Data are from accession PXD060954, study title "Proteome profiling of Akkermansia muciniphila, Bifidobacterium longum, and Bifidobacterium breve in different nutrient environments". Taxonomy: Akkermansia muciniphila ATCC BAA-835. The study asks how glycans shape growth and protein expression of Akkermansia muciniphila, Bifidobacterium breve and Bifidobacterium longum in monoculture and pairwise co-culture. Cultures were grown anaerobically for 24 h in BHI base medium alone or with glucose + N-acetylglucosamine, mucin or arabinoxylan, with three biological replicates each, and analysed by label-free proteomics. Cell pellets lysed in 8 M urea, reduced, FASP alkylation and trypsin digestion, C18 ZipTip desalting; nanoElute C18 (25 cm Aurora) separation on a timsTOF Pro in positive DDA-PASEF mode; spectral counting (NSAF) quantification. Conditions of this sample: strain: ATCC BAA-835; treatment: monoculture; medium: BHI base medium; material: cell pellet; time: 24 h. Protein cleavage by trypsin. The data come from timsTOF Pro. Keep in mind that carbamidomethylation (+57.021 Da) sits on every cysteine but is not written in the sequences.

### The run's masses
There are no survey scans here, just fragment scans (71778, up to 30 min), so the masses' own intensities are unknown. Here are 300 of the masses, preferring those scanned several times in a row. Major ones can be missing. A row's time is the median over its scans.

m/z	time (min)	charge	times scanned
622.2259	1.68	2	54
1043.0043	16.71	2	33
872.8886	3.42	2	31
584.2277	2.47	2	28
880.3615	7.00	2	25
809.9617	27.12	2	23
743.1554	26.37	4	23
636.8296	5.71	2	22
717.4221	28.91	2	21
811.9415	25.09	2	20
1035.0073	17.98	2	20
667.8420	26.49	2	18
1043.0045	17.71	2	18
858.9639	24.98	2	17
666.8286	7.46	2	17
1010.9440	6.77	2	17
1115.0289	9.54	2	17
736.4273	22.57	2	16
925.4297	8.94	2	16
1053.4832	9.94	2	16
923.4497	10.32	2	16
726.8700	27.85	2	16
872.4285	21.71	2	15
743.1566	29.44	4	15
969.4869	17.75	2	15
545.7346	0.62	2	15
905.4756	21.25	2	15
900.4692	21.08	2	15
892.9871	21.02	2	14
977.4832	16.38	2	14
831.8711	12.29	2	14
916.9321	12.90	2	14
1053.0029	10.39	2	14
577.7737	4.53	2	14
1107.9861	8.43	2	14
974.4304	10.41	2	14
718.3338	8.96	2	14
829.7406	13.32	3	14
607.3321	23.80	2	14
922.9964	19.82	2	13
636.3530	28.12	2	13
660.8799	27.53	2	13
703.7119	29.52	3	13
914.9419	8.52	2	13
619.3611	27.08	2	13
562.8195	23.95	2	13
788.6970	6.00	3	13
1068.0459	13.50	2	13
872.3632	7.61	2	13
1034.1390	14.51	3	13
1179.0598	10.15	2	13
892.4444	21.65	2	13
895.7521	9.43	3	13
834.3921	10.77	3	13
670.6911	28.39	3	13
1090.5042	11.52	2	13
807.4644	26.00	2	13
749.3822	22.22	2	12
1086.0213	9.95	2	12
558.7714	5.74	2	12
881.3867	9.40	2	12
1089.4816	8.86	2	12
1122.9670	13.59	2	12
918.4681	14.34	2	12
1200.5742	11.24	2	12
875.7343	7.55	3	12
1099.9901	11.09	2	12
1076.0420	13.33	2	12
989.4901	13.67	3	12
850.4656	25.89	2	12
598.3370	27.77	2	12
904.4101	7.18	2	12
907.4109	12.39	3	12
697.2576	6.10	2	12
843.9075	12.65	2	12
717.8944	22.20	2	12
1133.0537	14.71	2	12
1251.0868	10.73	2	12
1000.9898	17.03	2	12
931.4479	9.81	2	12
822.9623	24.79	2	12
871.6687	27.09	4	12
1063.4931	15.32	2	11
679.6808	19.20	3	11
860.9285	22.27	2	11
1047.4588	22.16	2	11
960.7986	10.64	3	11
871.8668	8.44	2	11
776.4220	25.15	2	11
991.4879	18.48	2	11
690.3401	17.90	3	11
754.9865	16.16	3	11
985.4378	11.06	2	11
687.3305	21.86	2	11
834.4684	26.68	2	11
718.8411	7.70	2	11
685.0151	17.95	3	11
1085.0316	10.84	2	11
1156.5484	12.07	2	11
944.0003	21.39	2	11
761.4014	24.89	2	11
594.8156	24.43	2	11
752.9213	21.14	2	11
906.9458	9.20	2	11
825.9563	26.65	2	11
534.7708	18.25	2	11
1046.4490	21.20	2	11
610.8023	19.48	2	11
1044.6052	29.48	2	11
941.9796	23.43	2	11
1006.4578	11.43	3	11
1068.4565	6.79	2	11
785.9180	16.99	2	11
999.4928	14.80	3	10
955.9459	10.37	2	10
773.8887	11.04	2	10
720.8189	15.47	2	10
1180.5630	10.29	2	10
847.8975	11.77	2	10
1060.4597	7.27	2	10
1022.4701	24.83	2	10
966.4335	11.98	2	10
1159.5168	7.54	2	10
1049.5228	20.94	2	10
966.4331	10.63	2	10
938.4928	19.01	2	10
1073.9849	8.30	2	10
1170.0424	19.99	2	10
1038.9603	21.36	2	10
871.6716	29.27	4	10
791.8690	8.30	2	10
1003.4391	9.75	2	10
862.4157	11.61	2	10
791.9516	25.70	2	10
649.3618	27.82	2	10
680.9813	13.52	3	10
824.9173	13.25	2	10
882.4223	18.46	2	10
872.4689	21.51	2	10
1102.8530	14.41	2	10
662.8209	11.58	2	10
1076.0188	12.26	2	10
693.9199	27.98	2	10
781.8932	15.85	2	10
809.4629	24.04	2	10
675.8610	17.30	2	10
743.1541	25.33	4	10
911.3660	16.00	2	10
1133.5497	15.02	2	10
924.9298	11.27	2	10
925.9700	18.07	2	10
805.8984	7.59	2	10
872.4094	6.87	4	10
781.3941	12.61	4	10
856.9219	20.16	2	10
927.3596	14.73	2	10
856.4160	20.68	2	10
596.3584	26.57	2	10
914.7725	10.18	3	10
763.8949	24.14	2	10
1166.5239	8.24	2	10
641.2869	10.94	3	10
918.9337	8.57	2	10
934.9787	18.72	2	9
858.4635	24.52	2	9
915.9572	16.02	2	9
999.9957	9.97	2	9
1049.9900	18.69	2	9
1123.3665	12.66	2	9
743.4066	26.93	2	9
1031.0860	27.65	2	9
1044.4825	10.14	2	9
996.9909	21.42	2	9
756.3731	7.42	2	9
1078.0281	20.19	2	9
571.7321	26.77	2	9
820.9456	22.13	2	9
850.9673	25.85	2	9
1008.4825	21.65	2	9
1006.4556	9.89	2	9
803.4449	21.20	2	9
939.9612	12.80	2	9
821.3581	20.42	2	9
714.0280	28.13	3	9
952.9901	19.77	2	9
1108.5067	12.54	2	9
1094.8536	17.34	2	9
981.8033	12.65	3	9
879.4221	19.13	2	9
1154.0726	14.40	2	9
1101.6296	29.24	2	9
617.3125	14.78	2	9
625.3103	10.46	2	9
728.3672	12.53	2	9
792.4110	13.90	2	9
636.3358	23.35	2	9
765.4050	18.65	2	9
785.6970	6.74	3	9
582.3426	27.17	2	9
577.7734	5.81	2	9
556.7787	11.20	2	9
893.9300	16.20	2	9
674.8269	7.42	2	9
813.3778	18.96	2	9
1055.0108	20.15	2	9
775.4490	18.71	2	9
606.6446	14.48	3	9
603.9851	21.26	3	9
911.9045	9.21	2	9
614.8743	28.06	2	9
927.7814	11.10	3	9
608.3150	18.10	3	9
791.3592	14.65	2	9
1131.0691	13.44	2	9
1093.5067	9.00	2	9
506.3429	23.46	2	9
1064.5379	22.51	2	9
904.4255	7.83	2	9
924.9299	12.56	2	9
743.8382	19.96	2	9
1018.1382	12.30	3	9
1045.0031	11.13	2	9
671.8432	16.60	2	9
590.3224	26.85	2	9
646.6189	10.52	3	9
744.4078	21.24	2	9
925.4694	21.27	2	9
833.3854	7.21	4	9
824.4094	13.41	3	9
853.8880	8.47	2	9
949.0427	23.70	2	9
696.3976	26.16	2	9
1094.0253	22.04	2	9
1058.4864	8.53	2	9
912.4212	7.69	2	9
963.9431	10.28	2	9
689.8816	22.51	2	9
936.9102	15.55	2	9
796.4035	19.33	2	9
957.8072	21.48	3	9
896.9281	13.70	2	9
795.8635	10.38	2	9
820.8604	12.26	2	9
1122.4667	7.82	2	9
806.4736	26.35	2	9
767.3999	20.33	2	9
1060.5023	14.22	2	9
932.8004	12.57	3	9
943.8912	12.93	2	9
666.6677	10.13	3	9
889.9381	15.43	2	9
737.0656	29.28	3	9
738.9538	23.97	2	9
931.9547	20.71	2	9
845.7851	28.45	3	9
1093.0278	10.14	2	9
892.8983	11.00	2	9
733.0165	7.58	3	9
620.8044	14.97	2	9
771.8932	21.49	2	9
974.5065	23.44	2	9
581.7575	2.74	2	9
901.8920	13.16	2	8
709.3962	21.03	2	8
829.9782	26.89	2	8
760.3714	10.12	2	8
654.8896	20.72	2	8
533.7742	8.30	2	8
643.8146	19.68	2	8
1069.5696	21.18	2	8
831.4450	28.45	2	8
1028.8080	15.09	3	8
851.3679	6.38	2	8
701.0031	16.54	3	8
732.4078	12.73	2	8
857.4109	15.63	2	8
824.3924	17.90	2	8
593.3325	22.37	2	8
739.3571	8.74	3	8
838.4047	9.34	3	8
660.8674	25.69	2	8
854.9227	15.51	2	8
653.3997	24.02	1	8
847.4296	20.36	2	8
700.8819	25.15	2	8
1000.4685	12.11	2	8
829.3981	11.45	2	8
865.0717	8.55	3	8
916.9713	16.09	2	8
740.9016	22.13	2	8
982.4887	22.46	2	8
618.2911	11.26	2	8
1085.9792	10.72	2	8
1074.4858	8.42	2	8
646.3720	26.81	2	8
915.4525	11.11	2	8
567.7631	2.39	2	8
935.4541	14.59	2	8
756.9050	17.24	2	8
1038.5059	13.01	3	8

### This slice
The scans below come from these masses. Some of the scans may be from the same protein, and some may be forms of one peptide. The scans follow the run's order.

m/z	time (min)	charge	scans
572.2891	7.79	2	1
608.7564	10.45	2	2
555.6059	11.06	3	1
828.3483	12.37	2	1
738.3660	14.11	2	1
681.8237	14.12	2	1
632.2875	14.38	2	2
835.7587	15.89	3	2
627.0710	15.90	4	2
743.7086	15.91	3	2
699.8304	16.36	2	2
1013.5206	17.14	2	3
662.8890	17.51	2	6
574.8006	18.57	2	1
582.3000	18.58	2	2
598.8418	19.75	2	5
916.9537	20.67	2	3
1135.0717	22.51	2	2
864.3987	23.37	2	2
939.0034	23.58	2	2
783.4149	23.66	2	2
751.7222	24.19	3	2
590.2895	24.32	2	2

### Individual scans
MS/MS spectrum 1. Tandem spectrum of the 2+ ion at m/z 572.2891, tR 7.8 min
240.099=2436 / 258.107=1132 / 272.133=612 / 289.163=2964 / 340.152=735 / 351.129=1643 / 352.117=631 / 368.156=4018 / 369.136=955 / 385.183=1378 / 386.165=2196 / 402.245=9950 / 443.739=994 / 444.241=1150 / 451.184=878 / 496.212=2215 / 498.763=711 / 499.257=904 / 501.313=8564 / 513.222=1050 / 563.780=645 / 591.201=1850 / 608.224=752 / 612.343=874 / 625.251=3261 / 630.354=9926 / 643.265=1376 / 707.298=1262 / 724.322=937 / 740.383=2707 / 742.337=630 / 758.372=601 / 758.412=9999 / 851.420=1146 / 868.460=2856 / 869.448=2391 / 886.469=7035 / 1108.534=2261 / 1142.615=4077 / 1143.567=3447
Labelled peaks: y2 289.16, y3 402.25, y4 501.31, y5 630.35, y6 758.41, y7 886.47, y7++ 443.74, b2 258.11, b3 386.17, b5 643.27, b6 742.34, y2-NH3 272.13, y5-H2O 612.34, y7-H2O 868.46, y7-NH3 869.45, y8-H2O++ 498.76, y8-NH3++ 499.26, b2-H2O 240.10, b3-H2O 368.16, b3-NH3 369.14, b4-H2O 496.21, b5-H2O 625.25, b6-H2O 724.32, prec-NH3++ 563.78, prec 1143.57, int. QQQ 385.18
Top candidate: EQQQEVINR (tentative) or EQQQEVLNR (tentative)
These differ only by I and L, which have the same mass.

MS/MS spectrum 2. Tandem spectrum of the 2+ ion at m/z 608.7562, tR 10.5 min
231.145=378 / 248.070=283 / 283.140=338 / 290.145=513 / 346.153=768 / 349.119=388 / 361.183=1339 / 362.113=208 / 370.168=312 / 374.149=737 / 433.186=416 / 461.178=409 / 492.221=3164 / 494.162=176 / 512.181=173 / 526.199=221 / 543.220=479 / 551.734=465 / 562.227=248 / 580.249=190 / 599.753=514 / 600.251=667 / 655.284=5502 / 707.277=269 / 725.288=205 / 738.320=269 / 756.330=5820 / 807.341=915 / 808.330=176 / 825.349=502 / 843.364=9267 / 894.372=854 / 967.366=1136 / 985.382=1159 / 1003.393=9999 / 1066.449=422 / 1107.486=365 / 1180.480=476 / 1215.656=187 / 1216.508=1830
Labelled peaks: y2 290.15, y3 361.18, y4 492.22, y5 655.28, y6 756.33, y7 843.36, y8 1003.39, y9++ 551.73, y10++ 580.25, b4 374.15, b5 461.18, b6 562.23, b7 725.29, y6-H2O 738.32, y7-H2O 825.35, y8-H2O 985.38, y9-NH3++ 543.22, b7-H2O 707.28, a4 346.15, a5 433.19, prec-H2O++ 599.75, prec 1216.51, int. CS 248.07, int. CST 349.12, int. CSTY 512.18, prec-H2O++ M+1 600.25
Top candidate: GGVCSTYMADR (firm)

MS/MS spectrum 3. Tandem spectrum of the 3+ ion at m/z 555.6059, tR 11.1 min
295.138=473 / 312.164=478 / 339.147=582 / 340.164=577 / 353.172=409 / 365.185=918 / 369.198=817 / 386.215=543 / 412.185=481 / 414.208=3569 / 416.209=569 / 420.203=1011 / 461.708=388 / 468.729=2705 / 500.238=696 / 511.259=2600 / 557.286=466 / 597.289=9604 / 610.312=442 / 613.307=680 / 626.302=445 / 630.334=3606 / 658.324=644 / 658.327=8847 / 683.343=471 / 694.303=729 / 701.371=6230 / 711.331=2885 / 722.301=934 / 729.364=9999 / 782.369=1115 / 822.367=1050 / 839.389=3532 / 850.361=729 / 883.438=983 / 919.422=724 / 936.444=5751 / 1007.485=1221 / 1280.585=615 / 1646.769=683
Labelled peaks: y3 369.20, y4 500.24, y5 597.29, y6 711.33, y7 782.37, y8 839.39, y8++ 420.20, y9 936.44, y9++ 468.73, y10 1007.49, y12++ 626.30, b4 414.21, b5 511.26, b6 658.33, b7 729.36, b7++ 365.19, b9 883.44, y6-NH3 694.30, y8-NH3 822.37, y9-NH3 919.42, a4 386.22, a6 630.33, a7 701.37
Top candidate: RAGEPFAPGANPMHGR (firm)

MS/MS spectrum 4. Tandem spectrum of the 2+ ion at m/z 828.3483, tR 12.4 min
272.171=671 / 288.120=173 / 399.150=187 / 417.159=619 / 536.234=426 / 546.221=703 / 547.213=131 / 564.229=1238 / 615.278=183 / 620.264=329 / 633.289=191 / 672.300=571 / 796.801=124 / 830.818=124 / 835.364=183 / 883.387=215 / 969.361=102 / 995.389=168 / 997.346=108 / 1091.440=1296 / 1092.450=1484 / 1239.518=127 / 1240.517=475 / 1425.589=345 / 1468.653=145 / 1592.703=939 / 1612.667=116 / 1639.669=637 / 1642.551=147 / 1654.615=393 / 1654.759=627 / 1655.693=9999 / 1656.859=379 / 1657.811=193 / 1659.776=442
Labelled peaks: y2 272.17, y5 615.28, y6 672.30, y7 835.36, y8 995.39, y9 1092.45, y10 1239.52, y10++ 620.26, y12 1425.59, b3 288.12, b4 417.16, b5 564.23, b4-H2O 399.15, b5-H2O 546.22, a5 536.23
Top candidate: TEGEFPCYGNNDPR (good)

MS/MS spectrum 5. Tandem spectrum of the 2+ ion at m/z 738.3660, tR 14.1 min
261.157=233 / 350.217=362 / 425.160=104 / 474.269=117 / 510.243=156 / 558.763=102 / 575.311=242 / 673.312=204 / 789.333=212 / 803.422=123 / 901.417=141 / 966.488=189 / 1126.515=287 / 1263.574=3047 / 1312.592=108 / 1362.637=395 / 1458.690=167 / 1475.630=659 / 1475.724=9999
Labelled peaks: y2 261.16, y4 474.27, y5 575.31, y7 803.42, y8 966.49, y9 1126.52, y10 1263.57, y11 1362.64, b3 350.22, b4 510.24, b5 673.31, b7 901.42, b9++ 558.76, b11-NH3 1312.59, prec 1475.72
Top candidate: LVHCYDITNVNK (firm)

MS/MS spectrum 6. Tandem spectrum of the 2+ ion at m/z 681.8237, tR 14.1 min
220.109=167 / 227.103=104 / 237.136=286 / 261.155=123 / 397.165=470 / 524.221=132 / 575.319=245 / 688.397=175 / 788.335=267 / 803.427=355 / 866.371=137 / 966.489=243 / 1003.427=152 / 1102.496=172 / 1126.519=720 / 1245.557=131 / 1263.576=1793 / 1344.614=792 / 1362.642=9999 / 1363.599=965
Against scan 5, the neutral mass is about 113.08 Da lighter. Shared peaks include scan 5's y2, y5, y7, y8, y9 and y10. Shifted by that mass: that scan's b3 to 237.14 (b2 here), b4 to 397.17 (b3 here), b7 to 788.34 (b6 here).
Labelled peaks: y2 261.16, y5 575.32, y6 688.40, y7 803.43, y8 966.49, y9 1126.52, y10 1263.58, b2 237.14, b3 397.17, b6 788.34, b8 1003.43, b9 1102.50, y10-H2O 1245.56, prec 1362.64
Top candidate: VHCYDITNVNK (firm)

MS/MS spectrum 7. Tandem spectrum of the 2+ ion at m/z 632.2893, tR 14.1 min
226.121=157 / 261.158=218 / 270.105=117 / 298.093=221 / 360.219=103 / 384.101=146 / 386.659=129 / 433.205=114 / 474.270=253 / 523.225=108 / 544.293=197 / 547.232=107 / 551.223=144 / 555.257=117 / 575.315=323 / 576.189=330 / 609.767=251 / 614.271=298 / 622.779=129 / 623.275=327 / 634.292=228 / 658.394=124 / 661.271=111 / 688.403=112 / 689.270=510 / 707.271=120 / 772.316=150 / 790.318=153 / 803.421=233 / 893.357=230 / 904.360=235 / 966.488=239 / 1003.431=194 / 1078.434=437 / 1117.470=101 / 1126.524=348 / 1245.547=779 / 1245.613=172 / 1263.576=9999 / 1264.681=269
Against scan 6, this peptide measures about 99.07 Da lighter. Shared peaks include that scan's y2, y5, y6, y7, y8 and y9. Shifted by that mass: scan 6's b3 to 298.09 (b2 here), b6 to 689.27 (b5 here), b8 to 904.36 (b7 here), b9 to 1003.43 (b8 here).
Labelled peaks: y2 261.16, y3 360.22, y4 474.27, y5 575.32, y6 688.40, y7 803.42, y8 966.49, y9 1126.52, b2 298.09, b4 576.19, b5 689.27, b6 790.32, b7 904.36, b8 1003.43, b9 1117.47, y9-NH3++ 555.26, b6-H2O 772.32, b6-H2O++ 386.66, a2 270.11, a5 661.27, prec 1263.58
Top candidate: HCYDITNVNK (firm)

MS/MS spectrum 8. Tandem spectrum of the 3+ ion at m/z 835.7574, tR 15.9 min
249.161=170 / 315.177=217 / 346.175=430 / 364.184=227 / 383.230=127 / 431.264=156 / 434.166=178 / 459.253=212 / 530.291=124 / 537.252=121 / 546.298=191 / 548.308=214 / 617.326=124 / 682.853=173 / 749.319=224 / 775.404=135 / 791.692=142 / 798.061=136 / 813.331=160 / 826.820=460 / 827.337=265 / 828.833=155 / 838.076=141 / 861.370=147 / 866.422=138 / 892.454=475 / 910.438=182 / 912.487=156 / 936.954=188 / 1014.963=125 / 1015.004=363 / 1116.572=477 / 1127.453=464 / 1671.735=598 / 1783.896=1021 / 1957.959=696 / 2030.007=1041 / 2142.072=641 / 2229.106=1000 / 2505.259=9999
Labelled peaks: y12++ 682.85, y16 1783.90, y16++ 892.45, y18 1957.96, y19++ 1015.00, y20 2142.07, y21 2229.11, y22+++ 798.06, b3 364.18, b5 548.31, b16++ 866.42, b3-H2O 346.18, b4-H2O 459.25, b5-H2O 530.29, b6-H2O 617.33, a2 249.16, prec 2505.26
Top candidate: LYSIASSPNAHPEQVHLCVGAVR (good)

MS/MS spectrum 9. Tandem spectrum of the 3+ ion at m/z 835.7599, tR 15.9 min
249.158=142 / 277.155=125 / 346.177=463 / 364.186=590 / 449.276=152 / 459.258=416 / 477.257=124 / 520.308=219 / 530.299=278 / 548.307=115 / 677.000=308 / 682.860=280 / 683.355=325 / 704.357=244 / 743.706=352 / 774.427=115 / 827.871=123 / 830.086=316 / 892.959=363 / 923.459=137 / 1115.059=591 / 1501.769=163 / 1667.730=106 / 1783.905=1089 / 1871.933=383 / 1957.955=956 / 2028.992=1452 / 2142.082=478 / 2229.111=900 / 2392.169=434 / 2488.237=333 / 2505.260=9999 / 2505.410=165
The same precursor as scan 8 and at about the same time. The peaks in common include scan 8's b3, b5, y12++, y16, y18, y20 and y21.
Labelled peaks: y7 774.43, y12++ 682.86, y13 1501.77, y16 1783.91, y18 1957.96, y19 2028.99, y20 2142.08, y21 2229.11, y21++ 1115.06, y21+++ 743.71, y22 2392.17, b2 277.16, b3 364.19, b5 548.31, b3-H2O 346.18, b4-H2O 459.26, b5-H2O 530.30, b7-H2O 704.36, a2 249.16, a5 520.31, prec-NH3+++ 830.09, prec 2505.26
Top candidate: LYSIASSPNAHPEQVHLCVGAVR (good)

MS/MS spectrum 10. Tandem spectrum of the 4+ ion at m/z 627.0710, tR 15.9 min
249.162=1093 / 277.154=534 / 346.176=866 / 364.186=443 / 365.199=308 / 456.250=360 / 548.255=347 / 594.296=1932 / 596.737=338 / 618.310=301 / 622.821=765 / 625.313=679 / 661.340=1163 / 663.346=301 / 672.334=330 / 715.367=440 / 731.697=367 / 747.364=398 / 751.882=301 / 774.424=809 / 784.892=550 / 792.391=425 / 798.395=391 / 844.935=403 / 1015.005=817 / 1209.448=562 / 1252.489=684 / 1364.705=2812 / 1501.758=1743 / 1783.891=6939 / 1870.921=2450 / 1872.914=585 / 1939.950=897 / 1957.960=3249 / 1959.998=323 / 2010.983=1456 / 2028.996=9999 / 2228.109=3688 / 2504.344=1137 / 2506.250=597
The same neutral mass as scan 9, at another charge and at about the same time. Recurring here: scan 9's b2, b3, y7, y13, y16, y18 and y19.
Labelled peaks: y6 661.34, y7 774.42, y8++ 456.25, y12 1364.71, y13 1501.76, y16 1783.89, y17 1870.92, y18 1957.96, y19 2029.00, y19++ 1015.01, b2 277.15, b3 364.19, y18-H2O 1939.95, y19-H2O 2010.98, b3-H2O 346.18, a2 249.16, prec-NH3++++ 622.82
Top candidate: LYSIASSPNAHPEQVHLCVGAVR (firm)

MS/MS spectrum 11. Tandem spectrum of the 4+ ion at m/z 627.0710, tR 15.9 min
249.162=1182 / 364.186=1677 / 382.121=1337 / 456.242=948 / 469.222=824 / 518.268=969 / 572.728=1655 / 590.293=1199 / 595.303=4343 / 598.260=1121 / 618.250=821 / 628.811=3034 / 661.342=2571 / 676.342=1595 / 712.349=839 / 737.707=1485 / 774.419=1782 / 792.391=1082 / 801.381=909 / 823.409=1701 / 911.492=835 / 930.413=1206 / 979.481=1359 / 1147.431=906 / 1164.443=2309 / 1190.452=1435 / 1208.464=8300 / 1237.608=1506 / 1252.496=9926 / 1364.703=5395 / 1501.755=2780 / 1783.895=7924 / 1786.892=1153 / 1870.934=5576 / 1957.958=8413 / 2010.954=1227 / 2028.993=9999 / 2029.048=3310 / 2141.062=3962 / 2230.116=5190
The same precursor as scan 10 and at about the same time. Shared peaks include scan 10's y7, y8++, y12, y13, y16, y17, y18 and y19.
Labelled peaks: y6 661.34, y7 774.42, y8++ 456.24, y12 1364.70, y13 1501.76, y16 1783.90, y16+++ 595.30, y17 1870.93, y18 1957.96, y18++ 979.48, y19 2028.99, b3 364.19
Top candidate: LYSIASSPNAHPEQVHLCVGAVR (good)

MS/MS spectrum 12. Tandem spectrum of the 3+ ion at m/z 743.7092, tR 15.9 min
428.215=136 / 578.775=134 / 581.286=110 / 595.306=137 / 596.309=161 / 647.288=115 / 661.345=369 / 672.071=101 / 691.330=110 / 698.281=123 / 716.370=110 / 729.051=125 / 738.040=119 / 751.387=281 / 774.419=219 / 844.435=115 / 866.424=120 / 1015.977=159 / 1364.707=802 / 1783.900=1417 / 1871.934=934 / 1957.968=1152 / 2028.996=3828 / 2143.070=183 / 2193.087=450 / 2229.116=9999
Relative to scan 10, this peptide measures about 276.15 Da lighter. Shared peaks include that scan's y6, y7, y12, y16, y18 and y19.
Labelled peaks: y6 661.35, y7 774.42, y12 1364.71, y13++ 751.39, y16 1783.90, y18 1957.97, y19 2029.00, b5-H2O 428.22, prec-NH3+++ 738.04, prec 2229.12
Top candidate: SIASSPNAHPEQVHLCVGAVR (good)

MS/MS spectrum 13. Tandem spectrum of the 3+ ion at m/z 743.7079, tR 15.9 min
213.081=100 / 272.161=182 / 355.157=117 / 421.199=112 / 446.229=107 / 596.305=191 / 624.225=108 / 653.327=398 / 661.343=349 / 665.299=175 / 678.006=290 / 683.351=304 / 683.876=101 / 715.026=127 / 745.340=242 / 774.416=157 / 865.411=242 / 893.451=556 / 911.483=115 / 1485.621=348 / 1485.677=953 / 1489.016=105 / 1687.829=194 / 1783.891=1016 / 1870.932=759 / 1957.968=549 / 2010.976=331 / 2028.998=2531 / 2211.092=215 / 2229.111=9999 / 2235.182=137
The same precursor as scan 12 and at about the same time. Shared peaks include scan 12's y6, y7, y16, y18 and y19.
Labelled peaks: y6 661.34, y7 774.42, y8 911.48, y16 1783.89, y17 1870.93, y18 1957.97, y18+++ 653.33, y19 2029.00, b3 272.16, b5 446.23, b9 865.41, y19-H2O 2010.98, prec 2229.11
Top candidate: SIASSPNAHPEQVHLCVGAVR (good)

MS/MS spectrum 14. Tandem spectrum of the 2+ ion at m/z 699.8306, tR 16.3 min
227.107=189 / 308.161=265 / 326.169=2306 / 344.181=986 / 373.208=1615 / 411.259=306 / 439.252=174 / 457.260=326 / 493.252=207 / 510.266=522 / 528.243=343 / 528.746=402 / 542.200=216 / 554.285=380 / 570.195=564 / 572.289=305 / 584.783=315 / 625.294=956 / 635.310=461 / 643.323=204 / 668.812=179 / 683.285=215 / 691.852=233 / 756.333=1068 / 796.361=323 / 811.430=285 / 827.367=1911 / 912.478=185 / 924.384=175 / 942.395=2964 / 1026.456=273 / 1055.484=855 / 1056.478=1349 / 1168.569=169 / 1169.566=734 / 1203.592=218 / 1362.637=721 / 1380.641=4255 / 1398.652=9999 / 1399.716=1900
Labelled peaks: y3 373.21, y4 510.27, y5 625.29, y6 756.33, y7 827.37, y8 942.40, y9 1055.48, y9++ 528.24, y10 1168.57, y10++ 584.78, y11++ 635.31, b3 344.18, b4 457.26, b5 572.29, b6 643.32, b9 1026.46, y8-H2O 924.38, b3-H2O 326.17, b4-H2O 439.25, b5-H2O 554.29, prec 1398.65, y9++ M+1 528.75
Top candidate: ETLLDAMDHPEK (firm)

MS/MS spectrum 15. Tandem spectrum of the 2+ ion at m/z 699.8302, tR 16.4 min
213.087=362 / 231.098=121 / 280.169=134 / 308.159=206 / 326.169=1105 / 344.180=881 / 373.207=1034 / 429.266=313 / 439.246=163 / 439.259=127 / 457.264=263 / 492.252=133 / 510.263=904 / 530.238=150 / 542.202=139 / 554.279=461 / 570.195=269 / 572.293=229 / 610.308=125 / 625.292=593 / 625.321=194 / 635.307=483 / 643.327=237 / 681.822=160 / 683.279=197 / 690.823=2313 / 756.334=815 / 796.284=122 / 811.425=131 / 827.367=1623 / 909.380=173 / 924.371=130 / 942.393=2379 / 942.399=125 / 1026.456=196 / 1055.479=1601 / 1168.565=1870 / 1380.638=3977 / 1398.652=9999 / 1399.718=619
The same precursor as scan 14 and at about the same time. Shared peaks include scan 14's y4, y5, y6, y7, y8, y9, y10 and y11++.
Labelled peaks: y3 373.21, y4 510.26, y5 625.29, y6 756.33, y7 827.37, y8 942.40, y9 1055.48, y10 1168.57, y11++ 635.31, b2 231.10, b3 344.18, b4 457.26, b5 572.29, b6 643.33, b9 1026.46, y4-H2O 492.25, b2-H2O 213.09, b3-H2O 326.17, b4-H2O 439.26, b5-H2O 554.28, b6-H2O 625.32, a4 429.27, prec-H2O++ 690.82, prec 1398.65
Top candidate: ETLLDAMDHPEK (firm)

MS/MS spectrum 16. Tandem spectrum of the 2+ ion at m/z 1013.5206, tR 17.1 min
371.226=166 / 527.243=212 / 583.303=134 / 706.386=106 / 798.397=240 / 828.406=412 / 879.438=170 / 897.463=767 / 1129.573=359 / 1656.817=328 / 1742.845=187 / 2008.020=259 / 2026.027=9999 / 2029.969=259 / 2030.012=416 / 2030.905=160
Labelled peaks: y11 1129.57, y16++ 828.41, y17 1742.85, b4 371.23, b6 583.30, b8 798.40, b9 897.46, prec 2026.03
Top candidate: LGLSPDSQVPTPEGETASLK (good)

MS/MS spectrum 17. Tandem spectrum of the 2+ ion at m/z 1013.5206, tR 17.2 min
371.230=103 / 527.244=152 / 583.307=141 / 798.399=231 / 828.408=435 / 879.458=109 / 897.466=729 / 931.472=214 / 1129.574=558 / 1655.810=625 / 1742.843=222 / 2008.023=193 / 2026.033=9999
Same precursor as scan 16 and at about the same time. Shared peaks include scan 16's b4, b6, b8, b9, y11, y16++ and y17.
Labelled peaks: y9 931.47, y11 1129.57, y16 1655.81, y16++ 828.41, y17 1742.84, b4 371.23, b6 583.31, b8 798.40, b9 897.47, b9-H2O 879.46, prec 2026.03, int. PDSQV 527.24
Top candidate: LGLSPDSQVPTPEGETASLK (good)

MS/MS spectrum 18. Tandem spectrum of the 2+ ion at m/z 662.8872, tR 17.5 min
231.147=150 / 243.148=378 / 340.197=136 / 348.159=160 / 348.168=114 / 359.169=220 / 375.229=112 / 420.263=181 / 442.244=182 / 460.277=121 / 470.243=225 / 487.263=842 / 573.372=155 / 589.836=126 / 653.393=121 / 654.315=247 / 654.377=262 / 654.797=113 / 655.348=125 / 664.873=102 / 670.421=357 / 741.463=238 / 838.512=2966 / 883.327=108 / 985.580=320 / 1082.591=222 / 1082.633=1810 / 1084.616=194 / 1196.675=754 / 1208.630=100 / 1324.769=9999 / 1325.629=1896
Labelled peaks: y5 573.37, y6 670.42, y7 741.46, y8 838.51, y9 985.58, y10 1082.63, y11 1196.68, b2 243.15, b3 340.20, b4 487.26, b6 655.35, y6-NH3 653.39, y11-H2O++ 589.84, b4-NH3 470.24, prec-NH3++ 654.38, prec 1324.77, int. NPF 359.17
Top candidate: KNPFPAPVLSVR (firm)

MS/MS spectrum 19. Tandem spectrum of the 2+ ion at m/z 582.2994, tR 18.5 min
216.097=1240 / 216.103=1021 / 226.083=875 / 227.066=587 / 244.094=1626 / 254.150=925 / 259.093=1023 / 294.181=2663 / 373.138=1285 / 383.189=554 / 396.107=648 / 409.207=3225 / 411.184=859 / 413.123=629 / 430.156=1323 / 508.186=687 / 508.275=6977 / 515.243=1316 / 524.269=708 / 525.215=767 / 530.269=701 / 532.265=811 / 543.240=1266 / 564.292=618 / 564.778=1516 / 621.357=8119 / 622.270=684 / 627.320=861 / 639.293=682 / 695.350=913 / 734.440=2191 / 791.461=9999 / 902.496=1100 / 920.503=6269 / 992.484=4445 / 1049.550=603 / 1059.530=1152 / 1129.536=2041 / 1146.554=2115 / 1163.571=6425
Labelled peaks: y2 294.18, y3 409.21, y4 508.28, y5 621.36, y6 734.44, y7 791.46, y8 920.50, y9 1049.55, b2 244.09, b3 373.14, b4 430.16, b5 543.24, y8-H2O 902.50, b2-H2O 226.08, b2-NH3 227.07, b4-NH3 413.12, b6-NH3 639.29, a2 216.10, a5 515.24, int. EE 259.09
Top candidate: NEEGLIVDFK (firm)

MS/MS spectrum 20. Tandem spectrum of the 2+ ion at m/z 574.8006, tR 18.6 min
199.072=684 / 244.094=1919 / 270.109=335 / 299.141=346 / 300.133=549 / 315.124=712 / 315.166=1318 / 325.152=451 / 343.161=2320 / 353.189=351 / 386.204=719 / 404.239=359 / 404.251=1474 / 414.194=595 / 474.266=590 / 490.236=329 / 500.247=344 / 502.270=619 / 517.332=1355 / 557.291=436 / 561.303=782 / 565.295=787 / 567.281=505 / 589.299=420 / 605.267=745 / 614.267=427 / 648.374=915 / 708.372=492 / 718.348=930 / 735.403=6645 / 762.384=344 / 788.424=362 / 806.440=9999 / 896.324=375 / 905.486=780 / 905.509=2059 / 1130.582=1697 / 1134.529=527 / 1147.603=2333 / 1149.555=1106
Labelled peaks: y4 404.25, y5 517.33, y6 648.37, y7 735.40, y8 806.44, y9 905.51, b3 244.09, b4 343.16, b5 414.19, y8-H2O 788.42, b4-H2O 325.15, b7-H2O 614.27, a4 315.17, a5 386.20
Top candidate: N(deam)GAVASMLSVAK (firm)

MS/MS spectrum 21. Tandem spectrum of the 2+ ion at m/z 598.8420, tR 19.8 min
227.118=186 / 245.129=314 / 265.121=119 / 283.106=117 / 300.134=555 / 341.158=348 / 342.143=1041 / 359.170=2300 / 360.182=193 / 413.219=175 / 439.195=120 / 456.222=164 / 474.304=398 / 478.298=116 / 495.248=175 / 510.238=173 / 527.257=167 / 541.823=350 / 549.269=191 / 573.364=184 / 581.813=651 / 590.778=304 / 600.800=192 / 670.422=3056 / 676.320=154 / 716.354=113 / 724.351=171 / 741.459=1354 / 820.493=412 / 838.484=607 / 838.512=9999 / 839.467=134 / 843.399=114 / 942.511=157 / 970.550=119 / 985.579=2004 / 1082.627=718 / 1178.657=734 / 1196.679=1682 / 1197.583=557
Compared with scan 18, the neutral mass is about 128.09 Da lighter. Recurring here: that scan's y5, y6, y7, y8, y9 and y10. Shifted by that mass: that scan's b4 to 359.17 (b3 here), b6 to 527.26 (b5 here).
Labelled peaks: y4 474.30, y5 573.36, y6 670.42, y7 741.46, y8 838.51, y9 985.58, y10 1082.63, y10++ 541.82, b3 359.17, b4 456.22, b5 527.26, y8-H2O 820.49, b3-H2O 341.16, b3-NH3 342.14, b4-NH3 439.20, prec 1196.68, int. PF 245.13, int. PFPA 413.22, int. PAPVL 478.30
Top candidate: NPFPAPVLSVR (firm)

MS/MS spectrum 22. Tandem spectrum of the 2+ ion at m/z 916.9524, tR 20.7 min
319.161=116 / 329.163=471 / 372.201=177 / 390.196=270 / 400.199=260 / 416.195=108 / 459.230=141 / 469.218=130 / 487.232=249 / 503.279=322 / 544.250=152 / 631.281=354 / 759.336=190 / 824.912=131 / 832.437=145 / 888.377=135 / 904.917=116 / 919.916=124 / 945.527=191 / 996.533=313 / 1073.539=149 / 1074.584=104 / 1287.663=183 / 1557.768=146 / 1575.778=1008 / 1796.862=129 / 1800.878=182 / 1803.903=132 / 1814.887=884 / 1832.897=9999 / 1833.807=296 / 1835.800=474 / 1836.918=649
Labelled peaks: y3 319.16, y4 390.20, y5 503.28, y8 832.44, y9 945.53, y10 1074.58, y16 1575.78, b3 329.16, b4 400.20, b5 487.23, b6 544.25, b7 631.28, b8 759.34, b9 888.38, y16-H2O 1557.77, b5-H2O 469.22, a4 372.20, a5 459.23, prec 1832.90
Top candidate: WAAASGSQELDTLLAGDK (firm)

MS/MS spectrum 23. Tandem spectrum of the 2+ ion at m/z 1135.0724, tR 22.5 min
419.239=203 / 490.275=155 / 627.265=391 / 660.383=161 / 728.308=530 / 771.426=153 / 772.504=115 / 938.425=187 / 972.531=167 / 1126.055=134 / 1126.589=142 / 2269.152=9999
Labelled peaks: y3 419.24, y4 490.28, y6 660.38, y10 972.53, y15++ 771.43, b6 627.27, b7 728.31, prec-H2O++ 1126.06, prec 2269.15
Top candidate: LPEDGDTPIIM(ox)VGPGTGIAPFR (good)

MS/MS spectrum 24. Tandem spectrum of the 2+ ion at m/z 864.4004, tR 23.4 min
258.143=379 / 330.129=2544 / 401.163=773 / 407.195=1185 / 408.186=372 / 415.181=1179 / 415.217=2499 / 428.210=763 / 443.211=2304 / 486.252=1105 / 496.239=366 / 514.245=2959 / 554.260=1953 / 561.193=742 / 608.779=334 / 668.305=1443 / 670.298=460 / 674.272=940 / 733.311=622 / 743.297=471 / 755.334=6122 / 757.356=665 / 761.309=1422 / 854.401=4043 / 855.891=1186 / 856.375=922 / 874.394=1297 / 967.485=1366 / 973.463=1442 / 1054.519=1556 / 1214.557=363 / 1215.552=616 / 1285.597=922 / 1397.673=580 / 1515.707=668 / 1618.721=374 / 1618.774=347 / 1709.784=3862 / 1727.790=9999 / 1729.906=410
Labelled peaks: y3 407.20, y4 554.26, y5 668.31, y6 755.33, y7 854.40, y8 967.49, y9 1054.52, y10 1214.56, y11 1285.60, y13++ 757.36, b3 330.13, b4 443.21, b5 514.25, b6 674.27, b7 761.31, b8 874.39, b9 973.46, y2-H2O 258.14, b5-H2O 496.24, b7-H2O 743.30, b8-H2O 856.38, a4 415.22, a5 486.25, a7 733.31, prec-NH3++ 855.89, prec 1727.79, int. DDIA 415.18
Top candidate: VDDIACSLVSNFMEK (firm)

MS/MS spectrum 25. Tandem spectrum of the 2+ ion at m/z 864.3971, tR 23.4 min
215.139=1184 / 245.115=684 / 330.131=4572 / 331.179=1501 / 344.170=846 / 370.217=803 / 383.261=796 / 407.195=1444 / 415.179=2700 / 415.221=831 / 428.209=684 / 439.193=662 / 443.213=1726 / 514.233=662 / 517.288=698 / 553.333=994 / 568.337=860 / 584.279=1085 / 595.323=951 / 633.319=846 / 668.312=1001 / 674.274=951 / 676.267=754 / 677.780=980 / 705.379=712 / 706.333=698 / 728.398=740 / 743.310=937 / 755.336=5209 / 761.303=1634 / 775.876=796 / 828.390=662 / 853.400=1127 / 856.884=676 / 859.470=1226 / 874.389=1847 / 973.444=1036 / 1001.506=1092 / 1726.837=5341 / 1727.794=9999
Same precursor as scan 24 and at about the same time. The peaks in common include that scan's b3, b4, b6, b7, b8, y3, y5 and y6.
Labelled peaks: y3 407.20, y5 668.31, y6 755.34, b3 330.13, b4 443.21, b6 674.27, b7 761.30, b8 874.39, b7-H2O 743.31, prec 1727.79, int. DDIA 415.18
Top candidate: VDDIACSLVSNFMEK (firm)

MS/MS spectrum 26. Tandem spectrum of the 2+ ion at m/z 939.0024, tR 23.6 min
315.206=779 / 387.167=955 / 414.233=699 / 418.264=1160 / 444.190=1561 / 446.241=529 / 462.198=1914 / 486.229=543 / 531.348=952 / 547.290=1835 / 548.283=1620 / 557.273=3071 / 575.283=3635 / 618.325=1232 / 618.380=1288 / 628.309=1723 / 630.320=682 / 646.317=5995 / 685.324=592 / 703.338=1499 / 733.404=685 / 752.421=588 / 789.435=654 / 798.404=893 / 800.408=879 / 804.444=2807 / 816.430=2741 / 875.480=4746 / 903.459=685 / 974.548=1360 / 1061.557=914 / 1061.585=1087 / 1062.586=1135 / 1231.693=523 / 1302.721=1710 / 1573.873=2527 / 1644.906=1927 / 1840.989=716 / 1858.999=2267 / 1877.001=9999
Labelled peaks: y4 418.26, y5 531.35, y6 618.38, y7 733.40, y8 804.44, y9 875.48, y10 974.55, y11 1061.59, y13 1231.69, y14 1302.72, y17 1573.87, y18 1644.91, b5 462.20, b6 575.28, b7 646.32, b8 703.34, b9 816.43, b10 903.46, b4-H2O 387.17, b5-H2O 444.19, b6-H2O 557.27, b7-H2O 628.31, b8-H2O 685.32, a6 547.29, a7 618.33, prec 1877.00, y11 M+1 1062.59
Top candidate: TMATGIAGLSVAADSLSAIK (firm)

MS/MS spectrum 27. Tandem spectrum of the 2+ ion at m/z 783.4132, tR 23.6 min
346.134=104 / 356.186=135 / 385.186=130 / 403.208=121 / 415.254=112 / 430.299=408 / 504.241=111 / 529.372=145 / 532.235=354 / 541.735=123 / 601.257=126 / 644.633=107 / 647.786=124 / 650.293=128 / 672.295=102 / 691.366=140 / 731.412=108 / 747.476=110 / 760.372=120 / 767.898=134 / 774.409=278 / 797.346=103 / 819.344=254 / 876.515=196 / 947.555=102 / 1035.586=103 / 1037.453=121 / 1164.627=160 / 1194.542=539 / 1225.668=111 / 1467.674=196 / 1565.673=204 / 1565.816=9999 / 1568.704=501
Labelled peaks: y4 430.30, y5 529.37, y7 747.48, y8 876.52, y9 947.56, b5 532.24, b8 819.34, b10 1037.45, b4-H2O 385.19, b6-H2O 601.26, b7-H2O 672.30, a5 504.24, prec-H2O++ 774.41, prec 1565.82
Top candidate: PASFESAEAFVGILK (good)

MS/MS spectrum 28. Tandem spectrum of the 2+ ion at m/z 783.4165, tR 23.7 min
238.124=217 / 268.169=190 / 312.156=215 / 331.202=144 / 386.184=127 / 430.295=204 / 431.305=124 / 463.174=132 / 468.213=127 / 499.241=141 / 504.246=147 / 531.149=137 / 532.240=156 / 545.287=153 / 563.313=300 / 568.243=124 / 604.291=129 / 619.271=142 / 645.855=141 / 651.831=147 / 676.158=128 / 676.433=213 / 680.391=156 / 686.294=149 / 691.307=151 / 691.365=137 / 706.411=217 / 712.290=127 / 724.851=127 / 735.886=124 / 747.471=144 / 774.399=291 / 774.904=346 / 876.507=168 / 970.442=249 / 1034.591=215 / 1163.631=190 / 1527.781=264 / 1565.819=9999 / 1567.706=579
The same precursor as scan 27 and at about the same time. The peaks in common include that scan's b5, y4, y7 and y8.
Labelled peaks: y4 430.30, y6 676.43, y7 747.47, y8 876.51, y10 1034.59, y11 1163.63, b5 532.24, b6 619.27, a5 504.25, prec-H2O++ 774.40, prec-NH3++ 774.90, prec 1565.82
Top candidate: PASFESAEAFVGILK (good)

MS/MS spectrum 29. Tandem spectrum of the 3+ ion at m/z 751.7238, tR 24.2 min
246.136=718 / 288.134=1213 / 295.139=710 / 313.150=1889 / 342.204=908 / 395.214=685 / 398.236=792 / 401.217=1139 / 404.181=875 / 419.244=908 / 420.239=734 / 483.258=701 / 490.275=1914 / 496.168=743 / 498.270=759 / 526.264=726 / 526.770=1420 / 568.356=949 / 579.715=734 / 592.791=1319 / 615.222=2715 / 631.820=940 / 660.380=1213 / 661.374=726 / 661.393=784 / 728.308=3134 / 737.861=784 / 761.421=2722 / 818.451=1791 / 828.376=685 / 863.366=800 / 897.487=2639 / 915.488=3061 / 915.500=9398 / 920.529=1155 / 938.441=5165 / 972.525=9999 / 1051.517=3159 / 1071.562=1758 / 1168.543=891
Relative to scan 23, this peptide measures about 15.98 Da lighter. The peaks in common include that scan's b7, y3, y4, y6 and y10.
Labelled peaks: y3 419.24, y4 490.28, y6 660.38, y7 761.42, y8 818.45, y9 915.50, y10 972.53, b7 728.31, b9 938.44, b10 1051.52, y8-NH3++ 401.22, y9-H2O 897.49, int. MVG 288.13, int. GPGT 313.15, int. PEDGDT 615.22
Top candidate: LPEDGDTPIIMVGPGTGIAPFR (good)

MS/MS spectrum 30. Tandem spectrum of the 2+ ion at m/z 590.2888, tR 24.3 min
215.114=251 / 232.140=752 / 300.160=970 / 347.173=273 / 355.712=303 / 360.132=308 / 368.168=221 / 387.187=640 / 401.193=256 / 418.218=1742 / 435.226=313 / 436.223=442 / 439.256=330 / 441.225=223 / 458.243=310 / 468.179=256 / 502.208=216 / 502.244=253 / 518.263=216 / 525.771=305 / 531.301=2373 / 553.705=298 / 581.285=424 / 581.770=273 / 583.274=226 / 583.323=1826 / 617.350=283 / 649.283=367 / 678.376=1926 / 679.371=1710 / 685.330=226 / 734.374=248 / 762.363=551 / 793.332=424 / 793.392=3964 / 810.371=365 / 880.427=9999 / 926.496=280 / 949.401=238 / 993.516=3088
Labelled peaks: y2 232.14, y3 418.22, y4 531.30, y5 678.38, y6 793.39, y7 880.43, y8 993.52, b3 300.16, b4 387.19, b5 502.21, b6 649.28, b7 762.36, y2-NH3 215.11, y3-NH3 401.19, a7 734.37, prec-H2O++ 581.29, prec-NH3++ 581.77
Top candidate: DALSDFLWGR (firm)

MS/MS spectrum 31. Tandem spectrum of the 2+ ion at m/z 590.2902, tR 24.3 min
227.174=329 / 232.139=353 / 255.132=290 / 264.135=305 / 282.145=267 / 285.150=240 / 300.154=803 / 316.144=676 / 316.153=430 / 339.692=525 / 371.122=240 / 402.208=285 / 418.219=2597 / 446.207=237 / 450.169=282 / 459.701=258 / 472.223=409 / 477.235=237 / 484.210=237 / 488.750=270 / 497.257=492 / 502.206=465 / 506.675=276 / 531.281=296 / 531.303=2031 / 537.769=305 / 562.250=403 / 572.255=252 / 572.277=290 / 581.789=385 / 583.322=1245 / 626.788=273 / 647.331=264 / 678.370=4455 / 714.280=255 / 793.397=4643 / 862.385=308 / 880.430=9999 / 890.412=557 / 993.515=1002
Same precursor as scan 30 and at about the same time. Shared peaks include that scan's b3, y2, y3, y4, y5, y6, y7 and y8.
Labelled peaks: y2 232.14, y3 418.22, y4 531.30, y5 678.37, y5++ 339.69, y6 793.40, y7 880.43, y8 993.52, y8++ 497.26, b3 300.15, y8-NH3++ 488.75, b3-H2O 282.15
Top candidate: DALSDFLWGR (firm)

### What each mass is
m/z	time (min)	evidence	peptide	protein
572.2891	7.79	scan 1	EQQQEVINR (I or L uncertain)	Formate acetyltransferase (B2ULH7)
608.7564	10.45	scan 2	GGVCSTYMADR	assimilatory sulfite reductase (NADPH) (B2UPJ1)
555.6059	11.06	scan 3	RAGEPFAPGANPMHGR	Formate acetyltransferase (B2ULH7)
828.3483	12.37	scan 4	TEGEFPCYGNNDPR	Formate acetyltransferase (B2ULH7)
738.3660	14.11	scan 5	LVHCYDITNVNK	assimilatory sulfite reductase (NADPH) (B2UPJ1)
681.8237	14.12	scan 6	VHCYDITNVNK	assimilatory sulfite reductase (NADPH) (B2UPJ1)
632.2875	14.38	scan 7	HCYDITNVNK	assimilatory sulfite reductase (NADPH) (B2UPJ1)
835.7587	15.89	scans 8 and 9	LYSIASSPNAHPEQVHLCVGAVR	assimilatory sulfite reductase (NADPH) (B2UPJ1)
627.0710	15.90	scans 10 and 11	LYSIASSPNAHPEQVHLCVGAVR	assimilatory sulfite reductase (NADPH) (B2UPJ1)
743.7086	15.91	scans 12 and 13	SIASSPNAHPEQVHLCVGAVR	assimilatory sulfite reductase (NADPH) (B2UPJ1)
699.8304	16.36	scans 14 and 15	ETLLDAMDHPEK	Formate acetyltransferase (B2ULH7)
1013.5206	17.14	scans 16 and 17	LGLSPDSQVPTPEGETASLK	assimilatory sulfite reductase (NADPH) (B2UPJ1)
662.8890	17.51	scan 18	KNPFPAPVLSVR	assimilatory sulfite reductase (NADPH) (B2UPJ1)
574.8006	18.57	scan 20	N(deam)GAVASMLSVAK	Formate acetyltransferase (B2ULH7)
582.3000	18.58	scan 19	NEEGLIVDFK	Formate acetyltransferase (B2ULH7)
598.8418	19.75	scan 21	NPFPAPVLSVR	assimilatory sulfite reductase (NADPH) (B2UPJ1)
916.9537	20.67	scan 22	WAAASGSQELDTLLAGDK	assimilatory sulfite reductase (NADPH) (B2UPJ1)
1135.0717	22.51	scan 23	LPEDGDTPIIM(ox)VGPGTGIAPFR	assimilatory sulfite reductase (NADPH) (B2UPJ1)
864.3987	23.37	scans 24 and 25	VDDIACSLVSNFMEK	Formate acetyltransferase (B2ULH7)
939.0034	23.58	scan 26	TMATGIAGLSVAADSLSAIK	Formate acetyltransferase (B2ULH7)
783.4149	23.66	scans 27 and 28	PASFESAEAFVGILK	assimilatory sulfite reductase (NADPH) (B2UPJ1)
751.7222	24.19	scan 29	LPEDGDTPIIMVGPGTGIAPFR	assimilatory sulfite reductase (NADPH) (B2UPJ1)
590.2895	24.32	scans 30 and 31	DALSDFLWGR	assimilatory sulfite reductase (NADPH) (B2UPJ1)

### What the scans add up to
- Scans 1, 3, 4, 14, 15, 19, 20, 24, 25 and 26: 8 peptides of Formate acetyltransferase (Amuc_1543, B2ULH7). These scans cover residues 523-542, 551-589, 626-641, 644-655, 710-721 and 742-750 of its 755 residues.
- Scans 2, 5, 6, 7, 8, 9, 10, 11, 12, 13, 16, 17, 18, 21, 22, 23, 27, 28, 29, 30 and 31: 13 peptides of assimilatory sulfite reductase (NADPH) (Amuc_0631, B2UPJ1). These scans cover residues 9-20, 69-88, 91-102, 108-135, 145-159, 165-187, 196-206 and 225-246 of its 376 residues.